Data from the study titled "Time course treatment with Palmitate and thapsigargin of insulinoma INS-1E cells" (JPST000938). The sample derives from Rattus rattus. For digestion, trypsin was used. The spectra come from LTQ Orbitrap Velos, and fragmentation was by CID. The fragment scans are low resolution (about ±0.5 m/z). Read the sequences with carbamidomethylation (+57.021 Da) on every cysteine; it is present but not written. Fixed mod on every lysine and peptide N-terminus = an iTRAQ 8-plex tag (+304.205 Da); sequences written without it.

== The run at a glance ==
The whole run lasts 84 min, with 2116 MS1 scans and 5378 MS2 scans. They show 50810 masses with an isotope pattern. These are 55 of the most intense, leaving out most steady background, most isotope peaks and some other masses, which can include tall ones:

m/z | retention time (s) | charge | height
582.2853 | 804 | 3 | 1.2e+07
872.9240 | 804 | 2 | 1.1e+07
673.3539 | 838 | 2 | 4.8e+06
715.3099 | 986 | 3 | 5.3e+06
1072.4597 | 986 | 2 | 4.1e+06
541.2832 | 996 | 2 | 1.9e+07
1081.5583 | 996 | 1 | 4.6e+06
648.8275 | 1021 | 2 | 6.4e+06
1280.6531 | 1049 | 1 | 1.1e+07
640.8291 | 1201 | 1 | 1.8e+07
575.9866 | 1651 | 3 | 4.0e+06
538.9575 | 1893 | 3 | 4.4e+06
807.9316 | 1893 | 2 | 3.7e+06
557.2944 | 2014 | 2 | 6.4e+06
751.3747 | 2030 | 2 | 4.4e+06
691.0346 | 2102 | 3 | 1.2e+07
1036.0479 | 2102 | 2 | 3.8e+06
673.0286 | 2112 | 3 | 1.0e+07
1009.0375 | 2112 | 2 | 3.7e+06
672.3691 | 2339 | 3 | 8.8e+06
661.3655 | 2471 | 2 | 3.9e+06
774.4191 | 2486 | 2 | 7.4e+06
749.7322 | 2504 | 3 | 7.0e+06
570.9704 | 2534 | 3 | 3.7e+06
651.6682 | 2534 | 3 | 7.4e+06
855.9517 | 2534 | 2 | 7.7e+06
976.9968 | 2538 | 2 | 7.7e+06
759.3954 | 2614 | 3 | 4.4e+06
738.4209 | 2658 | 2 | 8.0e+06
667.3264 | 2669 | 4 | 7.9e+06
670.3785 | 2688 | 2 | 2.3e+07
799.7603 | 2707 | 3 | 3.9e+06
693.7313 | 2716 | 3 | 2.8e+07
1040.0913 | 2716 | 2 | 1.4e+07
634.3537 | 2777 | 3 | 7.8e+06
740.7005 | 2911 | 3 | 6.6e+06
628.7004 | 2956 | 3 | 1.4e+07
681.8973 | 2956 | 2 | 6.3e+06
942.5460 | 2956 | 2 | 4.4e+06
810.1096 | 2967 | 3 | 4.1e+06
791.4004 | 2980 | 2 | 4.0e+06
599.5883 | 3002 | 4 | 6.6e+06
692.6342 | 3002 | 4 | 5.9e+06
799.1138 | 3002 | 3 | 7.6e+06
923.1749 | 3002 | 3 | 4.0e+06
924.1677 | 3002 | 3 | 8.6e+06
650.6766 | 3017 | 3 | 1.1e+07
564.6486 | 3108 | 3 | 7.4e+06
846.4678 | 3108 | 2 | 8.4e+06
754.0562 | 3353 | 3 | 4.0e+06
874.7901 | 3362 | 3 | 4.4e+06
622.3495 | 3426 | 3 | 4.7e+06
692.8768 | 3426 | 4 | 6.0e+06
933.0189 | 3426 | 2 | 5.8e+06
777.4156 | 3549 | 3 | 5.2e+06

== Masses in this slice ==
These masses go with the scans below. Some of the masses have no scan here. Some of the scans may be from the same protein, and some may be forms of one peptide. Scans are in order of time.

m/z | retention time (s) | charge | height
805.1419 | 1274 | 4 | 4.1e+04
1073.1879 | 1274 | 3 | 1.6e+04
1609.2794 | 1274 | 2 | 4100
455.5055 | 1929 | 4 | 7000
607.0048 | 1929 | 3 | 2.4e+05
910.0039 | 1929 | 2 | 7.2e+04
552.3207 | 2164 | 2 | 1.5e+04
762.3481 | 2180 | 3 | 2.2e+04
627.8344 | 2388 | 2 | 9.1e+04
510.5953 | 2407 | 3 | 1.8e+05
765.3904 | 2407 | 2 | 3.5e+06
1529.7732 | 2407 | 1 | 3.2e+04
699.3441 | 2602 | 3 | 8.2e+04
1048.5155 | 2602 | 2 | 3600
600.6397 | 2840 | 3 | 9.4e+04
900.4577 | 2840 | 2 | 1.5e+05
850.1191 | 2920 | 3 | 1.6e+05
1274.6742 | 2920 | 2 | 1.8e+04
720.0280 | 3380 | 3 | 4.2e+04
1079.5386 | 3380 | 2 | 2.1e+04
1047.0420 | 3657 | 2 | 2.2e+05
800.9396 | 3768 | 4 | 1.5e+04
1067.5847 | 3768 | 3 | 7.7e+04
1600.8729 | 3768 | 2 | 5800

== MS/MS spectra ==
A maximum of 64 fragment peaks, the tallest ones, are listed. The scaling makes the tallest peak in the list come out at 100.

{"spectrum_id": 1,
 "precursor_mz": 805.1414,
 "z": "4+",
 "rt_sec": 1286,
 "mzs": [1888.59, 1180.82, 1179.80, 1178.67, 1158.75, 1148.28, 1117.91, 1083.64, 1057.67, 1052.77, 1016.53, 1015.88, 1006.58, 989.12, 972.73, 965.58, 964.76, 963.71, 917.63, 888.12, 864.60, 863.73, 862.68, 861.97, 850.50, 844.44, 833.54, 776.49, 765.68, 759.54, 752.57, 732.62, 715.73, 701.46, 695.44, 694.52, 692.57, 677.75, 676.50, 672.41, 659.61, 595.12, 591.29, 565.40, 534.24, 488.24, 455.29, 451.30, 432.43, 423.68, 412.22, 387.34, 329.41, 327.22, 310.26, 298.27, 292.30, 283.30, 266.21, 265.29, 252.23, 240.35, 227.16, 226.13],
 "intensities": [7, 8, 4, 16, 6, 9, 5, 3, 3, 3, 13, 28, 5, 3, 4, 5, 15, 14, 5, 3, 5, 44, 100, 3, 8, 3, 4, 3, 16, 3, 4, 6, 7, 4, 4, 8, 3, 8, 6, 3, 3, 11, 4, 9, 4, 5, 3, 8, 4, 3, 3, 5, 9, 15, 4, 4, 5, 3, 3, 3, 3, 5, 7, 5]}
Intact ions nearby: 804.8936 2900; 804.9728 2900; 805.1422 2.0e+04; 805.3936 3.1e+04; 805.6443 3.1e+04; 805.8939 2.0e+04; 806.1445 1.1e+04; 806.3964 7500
Suggested sequence: M[Oxidation]QVDQEEPHTEEQQPQTPAENK
Certainty: 0.90
From: Heat shock 70 kDa protein 4 (Hspa4, O88600, Rattus norvegicus)
Annotated peaks: 862.68 = y5 | 863.73 = y5 isotope | 1015.88 = b14++ | 1178.67 = b17++ | 765.68 = y4 | 963.71 = y6 | 595.12 = y8++ | 565.40 = y2 | 451.30 = y1 | 694.52 = y3 | 1180.82 = b7 | 676.50 = y3-H2O | 1006.58 = b14-H2O++ | 695.44 = y3 isotope | 283.30 = y2++ | 776.49 = b4-H2O

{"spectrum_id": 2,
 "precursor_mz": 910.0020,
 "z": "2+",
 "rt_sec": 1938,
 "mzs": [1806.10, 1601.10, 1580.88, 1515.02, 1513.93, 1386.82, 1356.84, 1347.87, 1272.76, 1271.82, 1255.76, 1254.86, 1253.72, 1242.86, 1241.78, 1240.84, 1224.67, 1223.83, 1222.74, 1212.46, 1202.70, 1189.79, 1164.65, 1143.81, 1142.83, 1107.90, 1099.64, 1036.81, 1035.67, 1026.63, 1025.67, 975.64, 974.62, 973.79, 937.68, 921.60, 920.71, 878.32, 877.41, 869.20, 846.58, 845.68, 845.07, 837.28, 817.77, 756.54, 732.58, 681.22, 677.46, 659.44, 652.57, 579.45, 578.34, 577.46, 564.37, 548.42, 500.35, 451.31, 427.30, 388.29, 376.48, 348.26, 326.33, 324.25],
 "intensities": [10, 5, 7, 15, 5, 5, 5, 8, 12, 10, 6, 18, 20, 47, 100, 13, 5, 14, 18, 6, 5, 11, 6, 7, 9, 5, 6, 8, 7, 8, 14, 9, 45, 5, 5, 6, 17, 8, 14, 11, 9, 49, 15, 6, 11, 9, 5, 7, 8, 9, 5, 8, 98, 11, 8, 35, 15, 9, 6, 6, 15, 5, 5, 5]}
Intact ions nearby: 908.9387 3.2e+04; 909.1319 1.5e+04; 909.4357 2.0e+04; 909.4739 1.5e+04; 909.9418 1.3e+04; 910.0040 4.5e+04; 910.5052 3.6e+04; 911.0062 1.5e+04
Suggested sequence: ASDPGLPAEEPK
Certainty: 0.99
From: Multifunctional protein CAD (Cad, A6HA81, Rattus norvegicus)
Annotated peaks: 1241.78 = y9 | 578.34 = b3 | 845.68 = b6 | 1242.86 = y9 isotope | 974.62 = y6 | 548.42 = y2 | 1253.72 = b10-H2O | 1254.86 = b10-H2O isotope | 376.48 = b1 | 877.41 = y5 | 1271.82 = b10 | 975.64 = y6 isotope | 1142.83 = b9 | 451.31 = y1 | 659.44 = y3-H2O | 846.58 = b6 isotope | 579.45 = b3 isotope | 677.46 = y3 | 878.32 = y5 isotope | 1143.81 = b9 isotope | 732.58 = b5 | 348.26 = a1 | 1356.84 = y10

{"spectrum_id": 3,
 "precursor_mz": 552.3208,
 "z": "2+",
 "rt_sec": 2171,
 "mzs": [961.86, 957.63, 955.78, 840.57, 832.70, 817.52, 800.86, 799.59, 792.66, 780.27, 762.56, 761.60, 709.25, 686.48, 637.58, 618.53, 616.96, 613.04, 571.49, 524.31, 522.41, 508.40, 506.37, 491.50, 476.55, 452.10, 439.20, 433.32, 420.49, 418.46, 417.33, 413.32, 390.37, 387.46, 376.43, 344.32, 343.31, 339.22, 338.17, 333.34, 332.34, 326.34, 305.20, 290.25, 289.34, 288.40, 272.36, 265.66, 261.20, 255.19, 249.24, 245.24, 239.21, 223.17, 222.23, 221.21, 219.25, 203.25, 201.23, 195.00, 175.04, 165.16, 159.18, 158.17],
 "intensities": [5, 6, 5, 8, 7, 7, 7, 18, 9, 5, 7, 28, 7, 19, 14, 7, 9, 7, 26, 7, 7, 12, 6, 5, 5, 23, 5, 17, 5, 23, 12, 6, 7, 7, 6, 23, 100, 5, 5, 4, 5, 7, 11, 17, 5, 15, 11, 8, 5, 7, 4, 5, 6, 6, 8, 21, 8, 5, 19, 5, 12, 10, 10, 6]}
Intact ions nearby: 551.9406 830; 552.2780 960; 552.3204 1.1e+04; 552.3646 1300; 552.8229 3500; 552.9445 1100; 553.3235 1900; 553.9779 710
Suggested sequence: LDIDAPR
Certainty: 0.90
From: SEC14-like protein 1 (Sec14l1, A6HL08, Rattus norvegicus)
Annotated peaks: 343.31 = y3 | 761.60 = b4 | 571.49 = y5 | 418.46 = b1 | 686.48 = y6 | 272.36 = y2 | 832.70 = b5 | 326.34 = y3-NH3 | 618.53 = a3 | 390.37 = a1 | 255.19 = y2-NH3 | 762.56 = b4 isotope | 158.17 = y1-NH3

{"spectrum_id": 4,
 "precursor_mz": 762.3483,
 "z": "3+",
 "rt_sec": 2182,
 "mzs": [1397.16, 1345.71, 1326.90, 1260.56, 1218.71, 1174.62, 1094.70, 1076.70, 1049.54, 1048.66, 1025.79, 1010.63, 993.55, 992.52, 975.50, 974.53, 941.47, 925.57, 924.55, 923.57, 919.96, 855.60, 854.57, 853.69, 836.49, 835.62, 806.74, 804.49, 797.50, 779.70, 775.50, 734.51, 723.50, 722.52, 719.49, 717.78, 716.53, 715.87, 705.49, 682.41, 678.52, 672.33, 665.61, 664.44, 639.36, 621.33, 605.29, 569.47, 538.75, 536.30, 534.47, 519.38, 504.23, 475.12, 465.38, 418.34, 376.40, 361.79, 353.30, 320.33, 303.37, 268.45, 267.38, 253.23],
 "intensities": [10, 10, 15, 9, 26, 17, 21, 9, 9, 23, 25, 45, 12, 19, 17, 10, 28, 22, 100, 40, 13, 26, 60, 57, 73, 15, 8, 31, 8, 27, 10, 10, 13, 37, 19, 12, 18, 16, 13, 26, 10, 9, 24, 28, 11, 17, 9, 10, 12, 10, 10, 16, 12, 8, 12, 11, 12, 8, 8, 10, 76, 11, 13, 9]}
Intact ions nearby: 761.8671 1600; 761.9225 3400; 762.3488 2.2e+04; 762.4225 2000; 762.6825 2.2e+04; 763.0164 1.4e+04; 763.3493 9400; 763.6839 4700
Suggested sequence: CSSTLATSYS[Dehydrated]SGDYTDQR
Certainty: 0.35
Next best: CSSTLATSYSS[Dehydrated]GDYTDQR - 0.25; CSSTLATSYSSGD[Dehydrated]YTDQR - 0.10; CSST[Dehydrated]LATSYSSGDYTDQR - 0.05
Positional isomers that this scan does not fully resolve.
From: Neuroendocrine convertase 1 (Pcsk1, P28840, Rattus norvegicus), if the peptide is right
Annotated peaks for the leading candidate: 924.55 = b6 | 303.37 = y2 | 854.57 = y7 | 853.69 = b5 | 1010.63 = y9 | 923.57 = y8-H2O | 722.52 = b4-H2O | 941.47 = y8 | 682.41 = y5 | 855.60 = y7 isotope | 1025.79 = b7 | 925.57 = b6 isotope | 1094.70 = b8-H2O | 716.53 = b11++ | 519.38 = y4 | 835.62 = b5-H2O | 723.50 = b4-H2O isotope | 465.38 = b1 | 418.34 = y3 | 639.36 = b3 | 534.47 = b2-H2O | 1260.56 = y11 | 797.50 = y6

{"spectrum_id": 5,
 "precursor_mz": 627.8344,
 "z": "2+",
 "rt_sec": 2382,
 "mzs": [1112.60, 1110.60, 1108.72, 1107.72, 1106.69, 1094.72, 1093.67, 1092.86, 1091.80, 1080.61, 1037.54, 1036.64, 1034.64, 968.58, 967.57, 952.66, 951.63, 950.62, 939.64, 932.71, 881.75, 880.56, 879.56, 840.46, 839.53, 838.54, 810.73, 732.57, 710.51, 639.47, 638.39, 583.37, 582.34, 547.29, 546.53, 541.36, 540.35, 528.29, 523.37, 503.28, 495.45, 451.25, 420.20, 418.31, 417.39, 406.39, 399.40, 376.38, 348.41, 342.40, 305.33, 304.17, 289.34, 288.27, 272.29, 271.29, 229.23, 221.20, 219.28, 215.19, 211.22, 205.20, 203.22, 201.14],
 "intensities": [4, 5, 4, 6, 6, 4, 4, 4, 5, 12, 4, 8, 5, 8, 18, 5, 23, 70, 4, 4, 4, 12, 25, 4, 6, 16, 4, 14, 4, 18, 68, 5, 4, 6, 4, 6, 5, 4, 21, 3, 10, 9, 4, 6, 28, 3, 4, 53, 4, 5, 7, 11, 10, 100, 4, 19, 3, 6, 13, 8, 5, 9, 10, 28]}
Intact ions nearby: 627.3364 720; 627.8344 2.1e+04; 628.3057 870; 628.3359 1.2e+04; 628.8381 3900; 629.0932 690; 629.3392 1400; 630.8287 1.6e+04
Suggested sequence: AFDAEELR
Certainty: 0.99
From: Beta-1,4 N-acetylgalactosaminyltransferase 1 (B4galnt1, Q10468, Rattus norvegicus)
Annotated peaks: 288.27 = y2 | 638.39 = b3 | 376.38 = b1 | 417.39 = y3 | 879.56 = y7 | 523.37 = b2 | 271.29 = y2-NH3 | 967.57 = b6 | 639.47 = b3 isotope | 838.54 = b5 | 732.57 = y6 | 1080.61 = b7 | 880.56 = y7 isotope | 495.45 = a2 | 968.58 = b6 isotope | 839.53 = b5 isotope | 418.31 = y3 isotope | 546.53 = y4 | 528.29 = y4-H2O | 348.41 = a1 | 399.40 = y3-H2O

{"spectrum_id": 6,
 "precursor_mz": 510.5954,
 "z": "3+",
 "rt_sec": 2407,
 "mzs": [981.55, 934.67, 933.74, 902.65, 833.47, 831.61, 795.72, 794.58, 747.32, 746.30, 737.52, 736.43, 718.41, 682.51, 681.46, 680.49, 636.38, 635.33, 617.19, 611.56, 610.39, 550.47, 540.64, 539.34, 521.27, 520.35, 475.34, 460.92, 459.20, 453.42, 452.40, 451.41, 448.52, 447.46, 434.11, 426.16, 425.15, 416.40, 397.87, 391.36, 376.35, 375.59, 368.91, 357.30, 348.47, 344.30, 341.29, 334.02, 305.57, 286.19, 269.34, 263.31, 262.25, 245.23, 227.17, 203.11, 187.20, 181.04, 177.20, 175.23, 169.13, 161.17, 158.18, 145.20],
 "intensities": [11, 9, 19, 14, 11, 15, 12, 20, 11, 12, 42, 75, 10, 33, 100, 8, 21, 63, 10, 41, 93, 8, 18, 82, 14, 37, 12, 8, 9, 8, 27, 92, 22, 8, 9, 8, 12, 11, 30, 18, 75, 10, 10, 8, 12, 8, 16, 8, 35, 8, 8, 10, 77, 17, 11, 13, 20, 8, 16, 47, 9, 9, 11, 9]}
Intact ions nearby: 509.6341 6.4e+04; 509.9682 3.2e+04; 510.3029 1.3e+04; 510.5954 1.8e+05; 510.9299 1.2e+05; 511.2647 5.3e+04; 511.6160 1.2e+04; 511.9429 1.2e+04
Suggested sequence: AYAALTDEESR
Certainty: 0.99
From: SEC63 homolog, protein translocation regulator (Sec63, A0A8I5ZYJ9, Rattus norvegicus)
Annotated peaks: 681.46 = b4 | 610.39 = b3 | 539.34 = b2 | 262.25 = y2 | 376.35 = b1 | 736.43 = y6 | 635.33 = y5 | 175.23 = y1 | 737.52 = y6 isotope | 611.56 = b3 isotope | 520.35 = y4 | 682.51 = b4 isotope | 397.87 = b5++ | 448.52 = b6++ | 636.38 = y5 isotope | 794.58 = b5 | 391.36 = y3 | 245.23 = y2-NH3 | 521.27 = y4 isotope | 795.72 = b5 isotope | 158.18 = y1-NH3 | 718.41 = y6-H2O | 368.91 = y6++ | 460.92 = y8++

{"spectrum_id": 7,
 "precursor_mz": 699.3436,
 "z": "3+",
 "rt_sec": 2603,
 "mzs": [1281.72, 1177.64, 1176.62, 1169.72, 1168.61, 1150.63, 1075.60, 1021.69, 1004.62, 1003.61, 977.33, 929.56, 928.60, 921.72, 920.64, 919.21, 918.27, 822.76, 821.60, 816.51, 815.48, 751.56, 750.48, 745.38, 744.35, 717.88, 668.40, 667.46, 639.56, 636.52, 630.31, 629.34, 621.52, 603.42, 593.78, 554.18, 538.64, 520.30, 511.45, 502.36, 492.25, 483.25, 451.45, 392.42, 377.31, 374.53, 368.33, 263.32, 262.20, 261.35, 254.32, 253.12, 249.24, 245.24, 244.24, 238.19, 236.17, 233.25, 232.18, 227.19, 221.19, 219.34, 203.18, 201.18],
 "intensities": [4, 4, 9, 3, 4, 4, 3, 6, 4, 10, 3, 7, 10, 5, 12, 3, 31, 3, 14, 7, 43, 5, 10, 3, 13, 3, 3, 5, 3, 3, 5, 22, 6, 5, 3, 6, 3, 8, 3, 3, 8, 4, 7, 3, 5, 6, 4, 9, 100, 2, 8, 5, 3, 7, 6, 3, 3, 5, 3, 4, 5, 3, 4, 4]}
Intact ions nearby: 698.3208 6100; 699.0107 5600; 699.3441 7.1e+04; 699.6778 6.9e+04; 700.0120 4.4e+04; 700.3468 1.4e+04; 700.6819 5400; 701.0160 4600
Suggested sequence: SQTEAVTFLAN[Deamidated]HDDSR
Certainty: 0.98
From: DNA polymerase delta interacting protein 2 (Poldip2, A0A8I6A984, Rattus norvegicus)
Annotated peaks: 262.20 = y2 | 815.48 = y7 | 918.27 = b14++ | 629.34 = y5 | 821.60 = b5 | 744.35 = y6 | 920.64 = b6 | 750.48 = b4 | 1003.61 = b7-H2O | 928.60 = y8 | 1176.62 = y10 | 520.30 = b2 | 492.25 = y4 | 929.56 = y8 isotope | 245.24 = y2-NH3 | 816.51 = y7 isotope | 244.24 = y2-H2O | 621.52 = b3 | 1021.69 = b7 | 630.31 = y5 isotope | 377.31 = y3 | 603.42 = b3-H2O | 921.72 = b6 isotope | 751.56 = b4 isotope | 1168.61 = b8 | 1177.64 = y10 isotope | 1281.72 = b9 | 745.38 = y6 isotope | 392.42 = b1 | 1075.60 = y9 | 502.36 = b2-H2O | 1169.72 = b8 isotope | 822.76 = b5 isotope

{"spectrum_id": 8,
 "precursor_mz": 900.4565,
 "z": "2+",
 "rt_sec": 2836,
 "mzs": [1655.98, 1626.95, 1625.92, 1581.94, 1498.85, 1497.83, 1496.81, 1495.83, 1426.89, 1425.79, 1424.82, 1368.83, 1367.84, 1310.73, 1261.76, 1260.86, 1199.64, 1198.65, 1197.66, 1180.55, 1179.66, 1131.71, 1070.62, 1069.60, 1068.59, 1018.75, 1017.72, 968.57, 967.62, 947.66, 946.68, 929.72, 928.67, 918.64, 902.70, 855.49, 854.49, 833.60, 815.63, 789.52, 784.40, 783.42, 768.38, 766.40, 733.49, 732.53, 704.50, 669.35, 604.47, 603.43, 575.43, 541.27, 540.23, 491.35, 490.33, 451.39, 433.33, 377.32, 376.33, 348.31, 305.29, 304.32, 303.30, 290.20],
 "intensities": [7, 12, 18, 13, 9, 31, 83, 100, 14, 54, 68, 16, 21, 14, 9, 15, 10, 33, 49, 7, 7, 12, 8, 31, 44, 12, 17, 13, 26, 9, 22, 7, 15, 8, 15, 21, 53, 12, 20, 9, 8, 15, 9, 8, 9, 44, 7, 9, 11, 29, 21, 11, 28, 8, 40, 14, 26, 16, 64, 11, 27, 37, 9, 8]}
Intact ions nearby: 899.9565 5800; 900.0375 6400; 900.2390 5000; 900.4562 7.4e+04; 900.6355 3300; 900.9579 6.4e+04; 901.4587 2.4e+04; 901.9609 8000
Suggested sequence: AGGIETIANEYSDR
Certainty: 0.99
From: Heat shock 70 kDa protein 4 (Hspa4, O88600, Rattus norvegicus)
Annotated peaks: 1424.82 = y13 | 376.33 = b1 | 1425.79 = y13 isotope | 854.49 = y7 | 1197.66 = y10 | 732.53 = b5 | 1068.59 = y9 | 490.33 = b3 | 1198.65 = y10 isotope | 1069.60 = y9 isotope | 603.43 = b4 | 540.23 = y4 | 433.33 = b2 | 967.62 = y8 | 946.68 = b7 | 855.49 = y7 isotope | 1367.84 = y12 | 575.43 = a4 | 815.63 = b6-H2O | 1625.92 = b13 | 1017.72 = b8 | 1368.83 = y12 isotope | 377.32 = y3 | 783.42 = y6 | 1260.86 = b10 | 928.67 = b7-H2O | 1310.73 = y11 | 968.57 = y8 isotope | 1131.71 = b9 | 1626.95 = b13 isotope | 1018.75 = b8 isotope | 833.60 = b6 | 348.31 = a1 | 541.27 = y4 isotope | 604.47 = b4 isotope | 733.49 = b5 isotope | 947.66 = b7 isotope | 1261.76 = b10 isotope | 669.35 = y5 | 766.40 = y6-NH3 | 491.35 = b3 isotope | 290.20 = y2 | 784.40 = y6 isotope | 918.64 = a7 | 1179.66 = y10-H2O | 929.72 = b7-H2O isotope | 704.50 = a5

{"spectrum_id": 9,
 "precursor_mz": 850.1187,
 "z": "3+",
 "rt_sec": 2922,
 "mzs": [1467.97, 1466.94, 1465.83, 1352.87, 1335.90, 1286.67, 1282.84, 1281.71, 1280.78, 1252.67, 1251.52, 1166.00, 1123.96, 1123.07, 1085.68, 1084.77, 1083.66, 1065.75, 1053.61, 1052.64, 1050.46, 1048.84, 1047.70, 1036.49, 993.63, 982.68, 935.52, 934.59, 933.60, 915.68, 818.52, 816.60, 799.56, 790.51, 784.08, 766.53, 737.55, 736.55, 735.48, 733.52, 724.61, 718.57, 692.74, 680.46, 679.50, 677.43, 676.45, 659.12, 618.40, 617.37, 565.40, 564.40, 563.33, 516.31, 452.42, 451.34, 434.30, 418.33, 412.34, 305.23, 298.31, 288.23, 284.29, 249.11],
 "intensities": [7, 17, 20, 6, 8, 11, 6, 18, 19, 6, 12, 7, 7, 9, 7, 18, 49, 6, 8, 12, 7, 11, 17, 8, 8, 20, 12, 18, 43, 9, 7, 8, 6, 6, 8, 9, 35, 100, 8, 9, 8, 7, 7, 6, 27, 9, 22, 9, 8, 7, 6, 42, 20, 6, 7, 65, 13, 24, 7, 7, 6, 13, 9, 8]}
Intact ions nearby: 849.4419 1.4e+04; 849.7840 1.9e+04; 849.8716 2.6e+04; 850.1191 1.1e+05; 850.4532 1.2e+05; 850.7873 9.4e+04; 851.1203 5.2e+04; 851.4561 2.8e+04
Suggested sequence: EELGTVNGM[Oxidation]TITM[Oxidation]VGDLK
Certainty: 0.99
From: Multifunctional protein CAD (Cad, A6HA81, Rattus norvegicus)
Annotated peaks: 736.55 = y4 | 451.34 = y1 | 1083.66 = y7 | 933.60 = b6 | 564.40 = y2 | 737.55 = y4 isotope | 679.50 = y3 | 676.45 = b3 | 563.33 = b2 | 1465.83 = b11 | 982.68 = y6 | 1280.78 = y9-NH3 | 1084.77 = y7 isotope | 1281.71 = y9-NH3 isotope | 934.59 = b6 isotope | 1047.70 = b7 | 1466.94 = b11 isotope | 434.30 = b1 | 1048.84 = b7 isotope | 733.52 = b4 or b11++ | 677.43 = b3 isotope | 724.61 = b11-H2O++ | 784.08 = b12++ | 993.63 = y16++ | 816.60 = b5-H2O | 452.42 = y1 isotope | 818.52 = y5-NH3 | 718.57 = y4-H2O | 617.37 = b9-H2O++ | 565.40 = y2 isotope | 1352.87 = b10 | 799.56 = y12-H2O++ | 1065.75 = y7-H2O | 680.46 = y3 isotope

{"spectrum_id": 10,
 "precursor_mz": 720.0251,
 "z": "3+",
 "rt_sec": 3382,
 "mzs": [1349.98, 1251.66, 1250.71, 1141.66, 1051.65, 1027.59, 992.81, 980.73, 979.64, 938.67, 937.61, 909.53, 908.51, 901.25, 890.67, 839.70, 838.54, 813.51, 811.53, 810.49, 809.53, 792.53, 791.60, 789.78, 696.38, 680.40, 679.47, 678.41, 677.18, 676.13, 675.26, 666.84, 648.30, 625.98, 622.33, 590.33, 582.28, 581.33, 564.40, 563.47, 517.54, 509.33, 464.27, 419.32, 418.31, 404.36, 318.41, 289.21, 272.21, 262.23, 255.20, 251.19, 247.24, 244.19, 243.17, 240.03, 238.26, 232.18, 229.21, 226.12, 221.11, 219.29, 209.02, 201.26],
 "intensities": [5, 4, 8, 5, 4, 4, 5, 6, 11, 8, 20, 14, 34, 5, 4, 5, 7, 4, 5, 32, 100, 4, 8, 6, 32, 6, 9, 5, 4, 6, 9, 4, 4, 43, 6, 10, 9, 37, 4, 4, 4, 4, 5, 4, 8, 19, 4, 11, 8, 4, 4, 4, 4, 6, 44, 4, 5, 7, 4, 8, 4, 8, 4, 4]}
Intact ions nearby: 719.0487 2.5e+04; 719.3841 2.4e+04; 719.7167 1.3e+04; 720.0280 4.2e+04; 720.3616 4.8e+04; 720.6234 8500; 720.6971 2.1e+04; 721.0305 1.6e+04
Suggested sequence: VW[Dioxidation]SEVNQAVLDYENR
Certainty: 0.90
From: BWK-1 (Gid8, A0A8I6AEK9, Rattus norvegicus)
Annotated peaks: 809.53 = y6 | 625.98 = b8++ | 581.33 = y4 | 908.51 = y7 | 696.38 = y5 | 810.49 = y6 isotope | 937.61 = b5 | 404.36 = b1 | 909.53 = y7 isotope | 979.64 = y8 | 289.21 = y2 | 590.33 = b7++ | 582.28 = y4 isotope | 675.26 = b9++ | 679.47 = y5-NH3 | 938.67 = b5 isotope | 272.21 = y2-NH3 | 1250.71 = b8 | 418.31 = y3 | 838.54 = b4 | 980.73 = y8 isotope | 622.33 = b2 | 678.41 = y5-H2O | 839.70 = b4 isotope | 564.40 = y4-NH3 | 1251.66 = b8 isotope | 1051.65 = b6

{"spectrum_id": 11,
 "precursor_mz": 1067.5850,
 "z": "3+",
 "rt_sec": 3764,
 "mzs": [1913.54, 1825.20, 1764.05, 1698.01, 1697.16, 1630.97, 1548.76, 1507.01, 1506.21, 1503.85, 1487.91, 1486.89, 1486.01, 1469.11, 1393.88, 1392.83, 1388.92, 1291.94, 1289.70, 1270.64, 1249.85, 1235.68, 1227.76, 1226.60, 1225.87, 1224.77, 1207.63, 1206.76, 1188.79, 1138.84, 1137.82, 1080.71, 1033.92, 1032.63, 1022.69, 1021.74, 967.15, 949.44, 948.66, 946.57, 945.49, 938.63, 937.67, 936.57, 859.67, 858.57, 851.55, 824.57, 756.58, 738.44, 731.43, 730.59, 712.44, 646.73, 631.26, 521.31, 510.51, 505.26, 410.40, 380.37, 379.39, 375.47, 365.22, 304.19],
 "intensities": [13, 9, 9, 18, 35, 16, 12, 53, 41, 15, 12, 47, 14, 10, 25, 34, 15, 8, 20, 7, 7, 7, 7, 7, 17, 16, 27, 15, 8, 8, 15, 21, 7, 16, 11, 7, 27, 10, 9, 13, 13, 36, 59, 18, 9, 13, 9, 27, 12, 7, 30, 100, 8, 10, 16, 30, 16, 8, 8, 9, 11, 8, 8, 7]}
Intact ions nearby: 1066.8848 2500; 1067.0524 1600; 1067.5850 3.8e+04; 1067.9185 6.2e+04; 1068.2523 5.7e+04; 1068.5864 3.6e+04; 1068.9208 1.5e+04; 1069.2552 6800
Suggested sequence: YQDLLISSPALPLPVGSLSSQPESLER
Certainty: 0.99
From: 2-(3-amino-3-carboxypropyl)histidine synthase subunit 2 (Dph2, Q568Y2, Rattus norvegicus)
Annotated peaks: 730.59 = y6 | 937.67 = b5 | 938.63 = b5 isotope | 1392.83 = b24++ or b10 | 731.43 = y6 isotope | 824.57 = b4 | 1289.70 = y12 | 1032.63 = y9 | 1224.77 = b8 | 1206.76 = b8-H2O | 1137.82 = b7 | 1388.92 = y13 | 1486.01 = y14 | 945.49 = y8 | 858.57 = y7 | 1022.69 = a6 | 859.67 = y7 isotope | 1138.84 = b7 isotope | 712.44 = y6-H2O | 304.19 = y2

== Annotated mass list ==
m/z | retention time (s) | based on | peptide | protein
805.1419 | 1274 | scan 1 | M[Oxidation]QVDQEEPHTEEQQPQTPAENK | Hspa4
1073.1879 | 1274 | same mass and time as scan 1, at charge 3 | M[Oxidation]QVDQEEPHTEEQQPQTPAENK | Hspa4
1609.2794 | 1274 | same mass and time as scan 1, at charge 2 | M[Oxidation]QVDQEEPHTEEQQPQTPAENK | Hspa4
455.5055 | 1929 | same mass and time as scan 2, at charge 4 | ASDPGLPAEEPK | Cad
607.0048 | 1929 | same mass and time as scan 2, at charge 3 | ASDPGLPAEEPK | Cad
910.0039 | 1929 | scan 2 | ASDPGLPAEEPK | Cad
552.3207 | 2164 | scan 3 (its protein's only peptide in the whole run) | LDIDAPR | Sec14l1 (rests on one peptide)
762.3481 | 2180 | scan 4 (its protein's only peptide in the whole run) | CSSTLATSYS[Dehydrated]SGDYTDQR (only a guess) | Pcsk1, if the peptide is right (rests on one peptide)
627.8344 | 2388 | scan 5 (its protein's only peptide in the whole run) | AFDAEELR | B4galnt1 (rests on one peptide)
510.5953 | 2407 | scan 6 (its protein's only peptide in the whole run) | AYAALTDEESR | Sec63 (rests on one peptide)
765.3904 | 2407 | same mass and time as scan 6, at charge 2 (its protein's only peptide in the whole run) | AYAALTDEESR | Sec63 (rests on one peptide)
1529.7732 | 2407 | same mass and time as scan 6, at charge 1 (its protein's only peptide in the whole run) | AYAALTDEESR | Sec63 (rests on one peptide)
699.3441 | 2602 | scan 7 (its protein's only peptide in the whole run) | SQTEAVTFLAN[Deamidated]HDDSR | Poldip2 (rests on one peptide)
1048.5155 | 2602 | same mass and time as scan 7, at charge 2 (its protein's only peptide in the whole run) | SQTEAVTFLAN[Deamidated]HDDSR | Poldip2 (rests on one peptide)
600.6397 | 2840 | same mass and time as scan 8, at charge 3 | AGGIETIANEYSDR | Hspa4
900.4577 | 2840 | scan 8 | AGGIETIANEYSDR | Hspa4
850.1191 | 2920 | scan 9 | EELGTVNGM[Oxidation]TITM[Oxidation]VGDLK | Cad
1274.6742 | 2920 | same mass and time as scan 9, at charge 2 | EELGTVNGM[Oxidation]TITM[Oxidation]VGDLK | Cad
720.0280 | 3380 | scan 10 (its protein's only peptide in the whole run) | VW[Dioxidation]SEVNQAVLDYENR | Gid8 (rests on one peptide)
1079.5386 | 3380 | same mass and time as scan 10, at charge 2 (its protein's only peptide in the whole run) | VW[Dioxidation]SEVNQAVLDYENR | Gid8 (rests on one peptide)
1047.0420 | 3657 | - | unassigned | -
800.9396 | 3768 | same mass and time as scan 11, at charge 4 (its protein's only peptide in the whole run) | YQDLLISSPALPLPVGSLSSQPESLER | Dph2 (rests on one peptide)
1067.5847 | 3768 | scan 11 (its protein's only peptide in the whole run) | YQDLLISSPALPLPVGSLSSQPESLER | Dph2 (rests on one peptide)
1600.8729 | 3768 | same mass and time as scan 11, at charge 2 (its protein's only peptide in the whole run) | YQDLLISSPALPLPVGSLSSQPESLER | Dph2 (rests on one peptide)

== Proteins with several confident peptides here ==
- Scans 1 and 8: 2 peptides of Heat shock 70 kDa protein 4 (Hspa4, O88600, Rattus norvegicus). These scans cover residues 20-33 and 522-543 of its 840 residues.
- Scans 2 and 9: 2 peptides of Multifunctional protein CAD (Cad, A6HA81, Rattus norvegicus). These scans cover residues 1945-1956 and 2152-2169 of its 2312 residues.